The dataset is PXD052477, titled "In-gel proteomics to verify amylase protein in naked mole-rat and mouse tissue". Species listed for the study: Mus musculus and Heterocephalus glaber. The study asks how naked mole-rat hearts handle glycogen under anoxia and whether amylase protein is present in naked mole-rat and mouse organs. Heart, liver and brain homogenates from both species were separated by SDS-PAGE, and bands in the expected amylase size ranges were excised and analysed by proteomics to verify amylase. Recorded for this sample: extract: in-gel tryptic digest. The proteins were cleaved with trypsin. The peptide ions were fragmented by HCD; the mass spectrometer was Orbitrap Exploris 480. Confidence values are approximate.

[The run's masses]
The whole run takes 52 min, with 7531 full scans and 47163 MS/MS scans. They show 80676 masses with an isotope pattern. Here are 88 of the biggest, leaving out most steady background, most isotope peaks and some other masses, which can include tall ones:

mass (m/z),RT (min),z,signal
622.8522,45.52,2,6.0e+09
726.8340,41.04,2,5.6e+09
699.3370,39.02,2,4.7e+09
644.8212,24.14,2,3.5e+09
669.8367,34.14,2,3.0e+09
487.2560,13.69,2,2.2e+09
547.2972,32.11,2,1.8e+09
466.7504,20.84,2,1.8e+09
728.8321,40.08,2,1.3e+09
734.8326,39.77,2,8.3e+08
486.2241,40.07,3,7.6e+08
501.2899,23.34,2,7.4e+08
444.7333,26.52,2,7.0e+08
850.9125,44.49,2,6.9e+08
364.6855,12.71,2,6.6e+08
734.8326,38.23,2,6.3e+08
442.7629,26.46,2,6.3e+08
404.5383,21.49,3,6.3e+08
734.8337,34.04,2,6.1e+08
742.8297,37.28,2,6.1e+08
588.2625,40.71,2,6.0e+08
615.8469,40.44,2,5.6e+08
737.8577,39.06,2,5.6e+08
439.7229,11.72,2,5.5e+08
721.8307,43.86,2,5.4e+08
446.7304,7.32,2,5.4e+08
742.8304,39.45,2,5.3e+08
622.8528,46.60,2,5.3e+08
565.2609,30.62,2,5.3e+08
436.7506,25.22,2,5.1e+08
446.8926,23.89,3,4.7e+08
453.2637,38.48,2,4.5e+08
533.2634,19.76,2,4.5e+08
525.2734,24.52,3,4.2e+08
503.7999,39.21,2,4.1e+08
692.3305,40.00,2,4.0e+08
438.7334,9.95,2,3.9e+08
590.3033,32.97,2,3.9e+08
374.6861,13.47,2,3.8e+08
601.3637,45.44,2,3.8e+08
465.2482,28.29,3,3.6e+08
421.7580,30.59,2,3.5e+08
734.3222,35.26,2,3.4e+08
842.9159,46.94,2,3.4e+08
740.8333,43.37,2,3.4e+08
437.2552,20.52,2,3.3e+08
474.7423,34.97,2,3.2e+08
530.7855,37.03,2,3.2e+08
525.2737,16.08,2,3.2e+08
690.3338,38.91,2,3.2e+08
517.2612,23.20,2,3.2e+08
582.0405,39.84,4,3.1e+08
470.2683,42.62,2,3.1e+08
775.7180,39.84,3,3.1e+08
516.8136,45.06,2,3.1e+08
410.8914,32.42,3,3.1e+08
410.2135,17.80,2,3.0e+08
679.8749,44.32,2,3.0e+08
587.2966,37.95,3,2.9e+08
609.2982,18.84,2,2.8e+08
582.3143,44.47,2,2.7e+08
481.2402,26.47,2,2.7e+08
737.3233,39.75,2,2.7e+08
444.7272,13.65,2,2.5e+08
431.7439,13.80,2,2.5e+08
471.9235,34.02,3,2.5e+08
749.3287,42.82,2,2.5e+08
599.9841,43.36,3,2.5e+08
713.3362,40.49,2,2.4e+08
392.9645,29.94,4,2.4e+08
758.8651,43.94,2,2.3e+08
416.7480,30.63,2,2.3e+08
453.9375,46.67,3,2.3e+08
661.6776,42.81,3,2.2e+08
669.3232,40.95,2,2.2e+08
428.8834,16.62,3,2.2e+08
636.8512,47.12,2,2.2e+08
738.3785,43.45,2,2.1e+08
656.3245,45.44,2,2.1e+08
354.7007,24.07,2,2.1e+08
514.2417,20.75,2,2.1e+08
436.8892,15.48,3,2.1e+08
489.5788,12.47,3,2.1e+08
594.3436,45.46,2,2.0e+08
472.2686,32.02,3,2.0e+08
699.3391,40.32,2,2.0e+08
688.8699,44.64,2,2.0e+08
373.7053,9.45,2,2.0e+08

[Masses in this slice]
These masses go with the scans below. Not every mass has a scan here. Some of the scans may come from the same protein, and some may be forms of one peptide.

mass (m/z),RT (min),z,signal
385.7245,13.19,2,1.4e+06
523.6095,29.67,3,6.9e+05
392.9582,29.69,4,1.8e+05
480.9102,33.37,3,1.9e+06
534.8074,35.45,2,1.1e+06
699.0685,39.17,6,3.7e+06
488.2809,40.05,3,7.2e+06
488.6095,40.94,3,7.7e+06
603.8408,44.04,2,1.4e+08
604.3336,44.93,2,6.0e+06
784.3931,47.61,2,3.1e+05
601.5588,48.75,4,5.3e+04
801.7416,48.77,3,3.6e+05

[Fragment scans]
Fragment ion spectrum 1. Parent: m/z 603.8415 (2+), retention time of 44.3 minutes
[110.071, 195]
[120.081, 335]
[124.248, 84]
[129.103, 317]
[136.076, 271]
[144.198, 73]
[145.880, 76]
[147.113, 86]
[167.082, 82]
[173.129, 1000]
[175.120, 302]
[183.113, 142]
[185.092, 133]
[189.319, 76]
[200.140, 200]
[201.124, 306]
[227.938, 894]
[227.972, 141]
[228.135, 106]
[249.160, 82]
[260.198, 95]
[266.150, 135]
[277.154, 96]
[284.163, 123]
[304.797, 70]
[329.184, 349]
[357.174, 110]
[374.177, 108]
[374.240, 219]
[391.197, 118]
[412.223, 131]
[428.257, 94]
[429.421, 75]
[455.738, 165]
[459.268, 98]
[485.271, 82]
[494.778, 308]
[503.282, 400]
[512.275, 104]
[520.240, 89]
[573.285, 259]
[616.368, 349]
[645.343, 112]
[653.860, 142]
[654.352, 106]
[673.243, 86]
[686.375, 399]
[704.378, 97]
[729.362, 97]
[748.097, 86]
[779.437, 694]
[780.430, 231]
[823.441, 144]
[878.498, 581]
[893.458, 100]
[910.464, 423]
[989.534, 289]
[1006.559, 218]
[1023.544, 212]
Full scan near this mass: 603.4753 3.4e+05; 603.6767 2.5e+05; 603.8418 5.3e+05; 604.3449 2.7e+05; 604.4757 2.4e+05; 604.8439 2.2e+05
Interpretation: SLQVYLENLK
Confidence: confident, 99%
What each peak is: {"y1-H2O": 129.103, "immonium Y": 136.076, "y1": 147.113, "a2": 173.129, "b2-H2O": 183.113, "int(QV-CO)": 200.140, "b2": 201.124, "int(QV)": 228.135, "int(YL-CO)": 249.160, "y2": 260.198, "int(YL)": 277.154, "b3": 329.184, "y3": 374.240, "int(QVY)": 391.197, "b4": 428.257, "y4-H2O": 485.271, "y8-H2O++": 494.778, "y4": 503.282, "int(YLEN)": 520.240, "y5": 616.368, "y6": 779.437, "y7": 878.498, "y8-NH3": 989.534, "y8": 1006.559}

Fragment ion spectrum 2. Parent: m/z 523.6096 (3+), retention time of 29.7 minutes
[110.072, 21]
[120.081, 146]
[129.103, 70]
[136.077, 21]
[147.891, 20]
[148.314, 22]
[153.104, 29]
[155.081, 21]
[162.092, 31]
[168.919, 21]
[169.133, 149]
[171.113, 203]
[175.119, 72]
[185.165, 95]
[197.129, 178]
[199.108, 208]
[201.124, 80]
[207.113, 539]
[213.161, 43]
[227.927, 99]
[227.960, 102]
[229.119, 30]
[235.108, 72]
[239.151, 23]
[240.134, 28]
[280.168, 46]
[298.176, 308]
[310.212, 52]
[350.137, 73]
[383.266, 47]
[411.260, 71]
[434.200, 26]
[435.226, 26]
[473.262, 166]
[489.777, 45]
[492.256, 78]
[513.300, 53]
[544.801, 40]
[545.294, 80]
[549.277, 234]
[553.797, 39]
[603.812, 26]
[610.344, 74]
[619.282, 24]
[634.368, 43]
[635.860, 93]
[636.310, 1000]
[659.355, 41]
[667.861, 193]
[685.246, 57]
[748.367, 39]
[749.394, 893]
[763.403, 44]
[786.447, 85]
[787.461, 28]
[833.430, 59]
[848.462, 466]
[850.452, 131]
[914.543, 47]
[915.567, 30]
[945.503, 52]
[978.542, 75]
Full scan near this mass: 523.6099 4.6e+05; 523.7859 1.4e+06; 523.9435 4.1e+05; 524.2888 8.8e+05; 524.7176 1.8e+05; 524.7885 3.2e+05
Interpretation: SFDLQKSEAM[+15.9949]LRK
Confidence: confident, 99%
What each peak is: {"immonium F": 120.081, "y1-H2O": 129.103, "a2": 207.113, "b2": 235.108, "b3": 350.137, "y8++": 489.777, "y9-H2O++": 544.801, "y9-NH3++": 545.294, "y9++": 553.797, "y10++": 610.344, "y5": 634.368, "y11-CH4SO++": 635.860, "y11-NH3++": 659.355, "y11++": 667.861, "y6": 763.403, "y7-CH4SO": 786.447, "y7-NH3": 833.430, "y7": 850.452, "y8-CH4SO": 914.543, "y8": 978.542}

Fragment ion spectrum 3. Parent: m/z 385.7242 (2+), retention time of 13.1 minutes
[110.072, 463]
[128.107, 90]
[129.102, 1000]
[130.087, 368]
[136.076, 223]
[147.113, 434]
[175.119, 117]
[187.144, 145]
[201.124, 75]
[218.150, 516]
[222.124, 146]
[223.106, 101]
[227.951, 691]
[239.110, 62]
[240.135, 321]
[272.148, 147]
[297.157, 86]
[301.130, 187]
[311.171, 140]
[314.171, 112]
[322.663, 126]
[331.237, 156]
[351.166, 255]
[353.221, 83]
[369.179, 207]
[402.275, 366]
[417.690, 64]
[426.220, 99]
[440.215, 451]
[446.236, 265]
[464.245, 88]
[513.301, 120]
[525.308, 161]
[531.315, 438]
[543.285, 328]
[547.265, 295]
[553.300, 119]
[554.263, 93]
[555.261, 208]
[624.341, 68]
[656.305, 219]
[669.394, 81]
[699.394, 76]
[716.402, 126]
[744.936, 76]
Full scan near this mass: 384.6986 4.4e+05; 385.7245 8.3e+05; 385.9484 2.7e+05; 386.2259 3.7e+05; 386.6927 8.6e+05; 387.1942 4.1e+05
Interpretation: [-17.0265]-QKEALAK
Confidence: confident, 99%
What each peak is: {"y1-H2O": 129.102, "y1-NH3": 130.087, "y1": 147.113, "y2-NH3": 201.124, "y2": 218.150, "b2-H2O": 222.124, "b2-NH3": 223.106, "b2": 240.135, "int(EAL)": 314.171, "y3": 331.237, "b3-H2O": 351.166, "b3": 369.179, "y4": 402.275, "b4": 440.215, "y5-H2O": 513.301, "a5": 525.308, "y5": 531.315, "b5": 553.300, "b6": 624.341}

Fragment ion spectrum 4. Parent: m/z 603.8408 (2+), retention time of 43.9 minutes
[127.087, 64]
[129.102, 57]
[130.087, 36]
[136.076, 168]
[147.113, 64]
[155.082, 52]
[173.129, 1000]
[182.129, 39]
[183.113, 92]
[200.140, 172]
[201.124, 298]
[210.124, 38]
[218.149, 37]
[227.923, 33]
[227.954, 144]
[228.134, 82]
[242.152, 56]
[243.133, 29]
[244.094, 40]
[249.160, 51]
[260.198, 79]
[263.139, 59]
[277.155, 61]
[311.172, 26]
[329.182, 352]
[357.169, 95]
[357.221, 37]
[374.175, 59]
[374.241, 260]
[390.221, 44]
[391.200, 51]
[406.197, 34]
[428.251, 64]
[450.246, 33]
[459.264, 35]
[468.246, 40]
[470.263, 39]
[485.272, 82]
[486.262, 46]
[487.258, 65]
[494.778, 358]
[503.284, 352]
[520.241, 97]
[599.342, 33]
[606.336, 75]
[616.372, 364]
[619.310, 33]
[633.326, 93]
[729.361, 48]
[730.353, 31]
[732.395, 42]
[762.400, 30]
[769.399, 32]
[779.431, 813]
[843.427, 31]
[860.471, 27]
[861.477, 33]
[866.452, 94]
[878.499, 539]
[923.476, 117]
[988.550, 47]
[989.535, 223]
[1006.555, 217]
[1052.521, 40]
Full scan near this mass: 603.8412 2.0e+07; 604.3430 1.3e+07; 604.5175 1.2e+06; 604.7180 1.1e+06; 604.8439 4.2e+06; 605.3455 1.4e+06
The same precursor as scan 1 and at about the same time. The peaks in common include that scan's y1, y2, y3, y4, y5, y6, y7 and y8.
Interpretation: SLQVYLENLK
Confidence: confident, 99%
What each peak is: {"y1-H2O": 129.102, "y1-NH3": 130.087, "immonium Y": 136.076, "y1": 147.113, "a2": 173.129, "b2-H2O": 183.113, "int(QV-CO)": 200.140, "b2": 201.124, "int(QV)": 228.134, "int(LQ)": 242.152, "int(LE)": 243.133, "int(EN)": 244.094, "int(YL-CO)": 249.160, "y2": 260.198, "int(VY)": 263.139, "int(YL)": 277.155, "b3-H2O": 311.172, "b3": 329.182, "y3": 374.241, "y6++": 390.221, "int(QVY)": 391.200, "int(YLE)": 406.197, "b4": 428.251, "int(LENL)": 470.263, "y4-H2O": 485.272, "y4-NH3": 486.262, "y8-H2O++": 494.778, "y4": 503.284, "int(YLEN)": 520.241, "y5-NH3": 599.342, "y5": 616.372, "y6-NH3": 762.400, "y6": 779.431, "y7-NH3": 861.477, "y7": 878.499, "y8-H2O": 988.550, "y8-NH3": 989.535, "y8": 1006.555}

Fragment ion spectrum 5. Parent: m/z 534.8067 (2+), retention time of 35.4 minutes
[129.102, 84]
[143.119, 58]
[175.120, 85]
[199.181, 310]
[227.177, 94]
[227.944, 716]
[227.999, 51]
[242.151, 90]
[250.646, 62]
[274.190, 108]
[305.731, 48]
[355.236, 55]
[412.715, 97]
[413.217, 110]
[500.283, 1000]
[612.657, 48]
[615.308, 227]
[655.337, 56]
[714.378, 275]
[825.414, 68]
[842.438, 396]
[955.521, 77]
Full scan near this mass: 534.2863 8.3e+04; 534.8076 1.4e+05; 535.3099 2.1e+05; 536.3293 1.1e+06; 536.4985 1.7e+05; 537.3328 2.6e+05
Interpretation: LLQVDPEVR
Confidence: confident, 99%
What each peak is: {"y1": 175.120, "a2": 199.181, "b2": 227.177, "int(LQ)": 242.151, "y4++": 250.646, "y2": 274.190, "b3": 355.236, "y7-H2O++": 412.715, "y4": 500.283, "y5": 615.308, "y6": 714.378, "y7-NH3": 825.414, "y7": 842.438, "y8": 955.521}

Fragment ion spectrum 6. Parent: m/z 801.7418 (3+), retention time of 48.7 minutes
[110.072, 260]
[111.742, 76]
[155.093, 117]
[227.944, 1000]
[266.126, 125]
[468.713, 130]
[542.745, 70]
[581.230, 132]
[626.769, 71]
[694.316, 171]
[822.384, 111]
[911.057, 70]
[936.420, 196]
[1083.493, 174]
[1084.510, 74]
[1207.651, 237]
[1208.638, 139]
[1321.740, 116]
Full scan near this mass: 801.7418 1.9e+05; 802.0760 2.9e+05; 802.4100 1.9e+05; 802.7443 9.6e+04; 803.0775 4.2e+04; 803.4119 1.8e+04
Interpretation: HQEADIQNFINFISRDSIQK
Confidence: fairly confident, 90%
What each peak is: {"immonium H": 110.072, "b2": 266.126, "b8++": 468.713, "b5": 581.230, "b6": 694.316, "b7": 822.384, "b8": 936.420, "b9": 1083.493, "y10": 1207.651}

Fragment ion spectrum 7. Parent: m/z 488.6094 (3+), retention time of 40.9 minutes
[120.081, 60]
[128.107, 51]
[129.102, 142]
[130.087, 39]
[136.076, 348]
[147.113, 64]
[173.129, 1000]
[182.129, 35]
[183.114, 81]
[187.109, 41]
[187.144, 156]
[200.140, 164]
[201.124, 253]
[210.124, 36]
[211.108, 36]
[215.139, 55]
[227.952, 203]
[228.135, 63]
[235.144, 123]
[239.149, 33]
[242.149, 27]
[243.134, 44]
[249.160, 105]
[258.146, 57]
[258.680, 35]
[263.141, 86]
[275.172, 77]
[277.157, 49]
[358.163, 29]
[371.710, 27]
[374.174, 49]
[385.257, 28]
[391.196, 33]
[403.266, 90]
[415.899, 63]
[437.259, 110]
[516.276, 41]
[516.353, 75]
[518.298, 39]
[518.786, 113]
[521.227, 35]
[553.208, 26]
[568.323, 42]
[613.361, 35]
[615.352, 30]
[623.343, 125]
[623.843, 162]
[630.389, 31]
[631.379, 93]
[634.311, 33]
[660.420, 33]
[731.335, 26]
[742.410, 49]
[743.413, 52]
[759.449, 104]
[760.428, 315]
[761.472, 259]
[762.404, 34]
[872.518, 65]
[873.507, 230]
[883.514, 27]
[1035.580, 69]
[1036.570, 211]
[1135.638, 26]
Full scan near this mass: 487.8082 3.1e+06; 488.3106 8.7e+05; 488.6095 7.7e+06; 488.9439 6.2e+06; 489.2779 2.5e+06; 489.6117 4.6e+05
Against scan 1, this peptide measures about 257.14 Da heavier. Recurring here: scan 1's b2 and y1. Shifted by that mass: scan 1's y3 to 631.379 (y5 here), y4 to 760.428 (y6 here), y5 to 873.507 (y7 here), y6 to 1036.570 (y8 here), y7 to 1135.638 (y9 here).
Interpretation: SLQVYLEN[+0.9840]LKQK
Confidence: confident, 99%
What each peak is: {"y1-H2O": 129.102, "y1-NH3": 130.087, "immonium Y": 136.076, "y1": 147.113, "a2": 173.129, "b2-H2O": 183.114, "int(QV-CO)": 200.140, "b2": 201.124, "int(LE-CO)": 215.139, "int(QV)": 228.135, "int(VY-CO)": 235.144, "int(LQ)": 242.149, "int(LE)": 243.134, "int(YL-CO)": 249.160, "y2-NH3": 258.146, "y4++": 258.680, "int(VY)": 263.141, "y2": 275.172, "int(YL)": 277.157, "int(LEN[+0.9840])": 358.163, "y6-H2O++": 371.710, "y3-H2O": 385.257, "int(QVY)": 391.196, "y3": 403.266, "y7++": 437.259, "y4": 516.353, "y8++": 518.786, "int(YLEN[+0.9840])": 521.227, "y9++": 568.323, "y10-H2O++": 623.343, "y10-NH3++": 623.843, "y5": 631.379, "y6-H2O": 742.410, "y6": 760.428, "y7": 873.507, "y8": 1036.570, "y9": 1135.638}

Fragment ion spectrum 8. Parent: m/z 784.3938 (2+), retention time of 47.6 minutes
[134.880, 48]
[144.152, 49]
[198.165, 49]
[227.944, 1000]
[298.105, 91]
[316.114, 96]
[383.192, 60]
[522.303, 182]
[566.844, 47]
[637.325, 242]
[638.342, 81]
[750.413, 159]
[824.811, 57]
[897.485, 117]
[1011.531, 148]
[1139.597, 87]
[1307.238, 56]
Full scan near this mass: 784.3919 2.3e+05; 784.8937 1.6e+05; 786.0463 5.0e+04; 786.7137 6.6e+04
Interpretation: EADIQNFIN[+0.9840]FISR
Confidence: confident, 99%
What each peak is: {"b3-H2O": 298.105, "b3": 316.114, "y4": 522.303, "y5": 637.325, "y6": 750.413, "y7": 897.485, "y8": 1011.531, "y9": 1139.597}

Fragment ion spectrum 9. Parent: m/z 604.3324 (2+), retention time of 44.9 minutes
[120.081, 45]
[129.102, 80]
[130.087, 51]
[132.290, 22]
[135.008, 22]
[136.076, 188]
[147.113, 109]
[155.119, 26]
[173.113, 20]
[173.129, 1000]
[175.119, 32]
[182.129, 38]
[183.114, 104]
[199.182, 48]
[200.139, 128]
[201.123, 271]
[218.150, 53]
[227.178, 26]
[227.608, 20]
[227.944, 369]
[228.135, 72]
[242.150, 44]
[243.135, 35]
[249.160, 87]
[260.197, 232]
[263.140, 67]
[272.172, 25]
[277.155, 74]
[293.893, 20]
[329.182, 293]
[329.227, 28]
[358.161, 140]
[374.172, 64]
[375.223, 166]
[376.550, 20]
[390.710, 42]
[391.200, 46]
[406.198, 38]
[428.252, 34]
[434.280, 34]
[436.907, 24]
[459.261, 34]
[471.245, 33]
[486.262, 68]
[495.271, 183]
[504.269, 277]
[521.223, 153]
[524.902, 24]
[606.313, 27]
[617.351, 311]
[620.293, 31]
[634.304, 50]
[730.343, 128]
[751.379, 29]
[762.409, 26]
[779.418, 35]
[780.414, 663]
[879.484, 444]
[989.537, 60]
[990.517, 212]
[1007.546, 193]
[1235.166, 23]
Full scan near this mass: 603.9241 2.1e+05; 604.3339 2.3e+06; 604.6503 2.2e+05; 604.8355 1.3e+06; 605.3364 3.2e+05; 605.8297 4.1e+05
Relative to scan 1, this peptide measures about 0.98 Da heavier. Recurring here: scan 1's b2, b3, b4, y1 and y2. Shifted by that mass: that scan's y3 to 375.223, y4 to 504.269, y5 to 617.351, y6 to 780.414, y7 to 879.484.
Interpretation: SLQVYLEN[+0.9840]LK
Confidence: confident, 99%
What each peak is: {"y1-H2O": 129.102, "y1-NH3": 130.087, "immonium Y": 136.076, "y1": 147.113, "a2": 173.129, "b2-H2O": 183.114, "int(QV-CO)": 200.139, "b2": 201.123, "int(QV)": 228.135, "int(LQ)": 242.150, "int(LE)": 243.135, "int(YL-CO)": 249.160, "y2": 260.197, "int(VY)": 263.140, "int(YL)": 277.155, "b3": 329.182, "int(LEN[+0.9840])": 358.161, "y3": 375.223, "y6++": 390.710, "int(QVY)": 391.200, "int(YLE)": 406.198, "b4": 428.252, "int(LEN[+0.9840]L)": 471.245, "y8-H2O++": 495.271, "y4": 504.269, "int(YLEN[+0.9840])": 521.223, "y5": 617.351, "y6-H2O": 762.409, "y6": 780.414, "y7": 879.484, "y8-H2O": 989.537, "y8-NH3": 990.517, "y8": 1007.546}

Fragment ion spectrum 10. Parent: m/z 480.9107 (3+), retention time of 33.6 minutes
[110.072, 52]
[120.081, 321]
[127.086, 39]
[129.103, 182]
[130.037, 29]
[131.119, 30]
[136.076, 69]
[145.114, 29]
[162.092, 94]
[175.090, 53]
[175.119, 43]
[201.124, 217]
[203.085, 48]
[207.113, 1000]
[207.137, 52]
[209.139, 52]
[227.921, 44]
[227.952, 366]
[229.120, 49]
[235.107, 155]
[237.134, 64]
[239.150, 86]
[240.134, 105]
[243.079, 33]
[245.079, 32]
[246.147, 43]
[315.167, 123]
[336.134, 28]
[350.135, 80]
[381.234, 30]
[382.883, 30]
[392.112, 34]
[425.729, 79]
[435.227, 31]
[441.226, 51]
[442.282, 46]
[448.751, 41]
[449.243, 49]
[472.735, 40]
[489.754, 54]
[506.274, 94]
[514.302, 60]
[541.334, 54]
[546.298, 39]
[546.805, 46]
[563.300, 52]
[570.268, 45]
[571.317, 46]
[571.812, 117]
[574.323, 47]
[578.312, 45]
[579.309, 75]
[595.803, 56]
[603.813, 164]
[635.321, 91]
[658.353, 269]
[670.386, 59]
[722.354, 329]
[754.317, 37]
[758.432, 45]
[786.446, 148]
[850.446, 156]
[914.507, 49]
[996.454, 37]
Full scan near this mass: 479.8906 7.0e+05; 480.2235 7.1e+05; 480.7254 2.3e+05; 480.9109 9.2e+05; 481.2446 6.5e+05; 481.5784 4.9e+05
Relative to scan 2, the neutral mass is about 128.10 Da lighter. Shared peaks include scan 2's b2 and b3. Moved by the same mass, divided by the ion's charge: scan 2's y5 to 506.274 (y4 here), y6 to 635.321 (y5 here), y7 to 722.354 (y6 here), y8 to 850.446 (y7 here), y8++ to 425.729 (y7++ here).
Interpretation: SFDLQKSEAM[+15.9949]LR
Confidence: confident, 99%
What each peak is: {"immonium F": 120.081, "y1": 175.119, "int(DL-CO)": 201.124, "a2": 207.113, "int(DL)": 229.120, "b2": 235.107, "b3": 350.135, "y7++": 425.729, "y4-CH4SO": 442.282, "y8++": 489.754, "y4": 506.274, "y9-CH4SO++": 514.302, "y9++": 546.298, "y9++ isotope": 546.805, "y5-CH4SO": 571.317, "y10-CH4SO++": 571.812, "y10++": 603.813, "y5": 635.321, "y6-CH4SO": 658.353, "y6": 722.354, "y7-CH4SO": 786.446, "y7": 850.446, "y8-CH4SO": 914.507}

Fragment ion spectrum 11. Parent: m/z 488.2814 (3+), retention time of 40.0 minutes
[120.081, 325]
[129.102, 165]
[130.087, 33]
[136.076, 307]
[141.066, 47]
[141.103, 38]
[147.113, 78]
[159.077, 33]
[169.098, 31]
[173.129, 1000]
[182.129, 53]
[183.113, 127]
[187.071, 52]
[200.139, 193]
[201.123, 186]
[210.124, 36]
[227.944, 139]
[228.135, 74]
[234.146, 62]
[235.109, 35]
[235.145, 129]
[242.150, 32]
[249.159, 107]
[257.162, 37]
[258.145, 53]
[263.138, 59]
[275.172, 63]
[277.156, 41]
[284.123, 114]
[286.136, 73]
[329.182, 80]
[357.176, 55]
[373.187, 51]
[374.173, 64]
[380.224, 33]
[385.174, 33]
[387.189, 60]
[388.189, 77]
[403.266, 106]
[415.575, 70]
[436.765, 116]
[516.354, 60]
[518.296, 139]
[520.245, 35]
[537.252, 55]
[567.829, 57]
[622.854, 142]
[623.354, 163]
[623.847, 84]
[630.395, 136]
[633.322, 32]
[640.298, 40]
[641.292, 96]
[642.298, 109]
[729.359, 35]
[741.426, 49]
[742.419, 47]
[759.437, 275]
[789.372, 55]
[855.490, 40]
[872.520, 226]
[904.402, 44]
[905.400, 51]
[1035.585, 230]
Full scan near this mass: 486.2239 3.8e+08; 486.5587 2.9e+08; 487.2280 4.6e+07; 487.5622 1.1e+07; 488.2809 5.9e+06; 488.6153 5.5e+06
Against scan 7, this peptide measures about 0.98 Da lighter. The peaks in common include scan 7's b2, y1, y2, y3 and y4. Moved by the same mass, divided by the ion's charge: that scan's y5 to 630.395, y6 to 759.437, y7 to 872.520, y7++ to 436.765, y8 to 1035.585.
Interpretation: SLQVYLENLKQK
Confidence: confident, 99%
What each peak is: {"y1-H2O": 129.102, "y1-NH3": 130.087, "immonium Y": 136.076, "y1": 147.113, "a2": 173.129, "b2-H2O": 183.113, "int(QV-CO)": 200.139, "b2": 201.123, "int(QV)": 228.135, "int(VY-CO)": 235.145, "int(LQ)": 242.150, "int(YL-CO)": 249.159, "y2-H2O": 257.162, "y2-NH3": 258.145, "int(VY)": 263.138, "y2": 275.172, "int(YL)": 277.156, "b3": 329.182, "int(LEN)": 357.176, "y6++": 380.224, "y3": 403.266, "y7++": 436.765, "y4": 516.354, "y8++": 518.296, "int(YLEN)": 520.245, "y9++": 567.829, "y10-H2O++": 622.854, "y10-H2O++ isotope": 623.354, "y5": 630.395, "y6-H2O": 741.426, "y6": 759.437, "y7-NH3": 855.490, "y7": 872.520, "y8": 1035.585}

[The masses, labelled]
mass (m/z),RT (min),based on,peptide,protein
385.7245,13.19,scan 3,[-17.0265]-QKEALAK,Sec14l2
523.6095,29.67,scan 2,SFDLQKSEAM[+15.9949]LRK,Sec14l2
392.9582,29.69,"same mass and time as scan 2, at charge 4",SFDLQKSEAM[+15.9949]LRK,Sec14l2
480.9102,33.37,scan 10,SFDLQKSEAM[+15.9949]LR,Sec14l2
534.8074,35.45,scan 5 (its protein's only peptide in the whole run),LLQVDPEVR,Phkg2 (rests on one peptide)
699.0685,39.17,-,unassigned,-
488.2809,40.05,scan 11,SLQVYLENLKQK,Eci1
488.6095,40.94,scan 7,SLQVYLEN[+0.9840]LKQK,Eci1
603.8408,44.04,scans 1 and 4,SLQVYLENLK,Eci1
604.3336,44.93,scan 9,SLQVYLEN[+0.9840]LK,Eci1
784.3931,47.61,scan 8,EADIQNFIN[+0.9840]FISR,Eci1
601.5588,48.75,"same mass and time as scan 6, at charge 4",HQEADIQNFINFISRDSIQK,Eci1
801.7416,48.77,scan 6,HQEADIQNFINFISRDSIQK,Eci1

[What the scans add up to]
- Scans 1, 4, 6, 7, 8, 9 and 11: 4 peptides of Enoyl-CoA delta isomerase 1, mitochondrial (Eci1, A0AAX6QI10, Heterocephalus glaber). These scans cover residues 259-290 of its 292 residues.
- Scans 2, 3 and 10: 3 peptides of SEC14-like protein 2 isoform X1 (Sec14l2, A0AAX6P4U5, Heterocephalus glaber). These scans cover residues 12-18 and 46-58 of its 403 residues.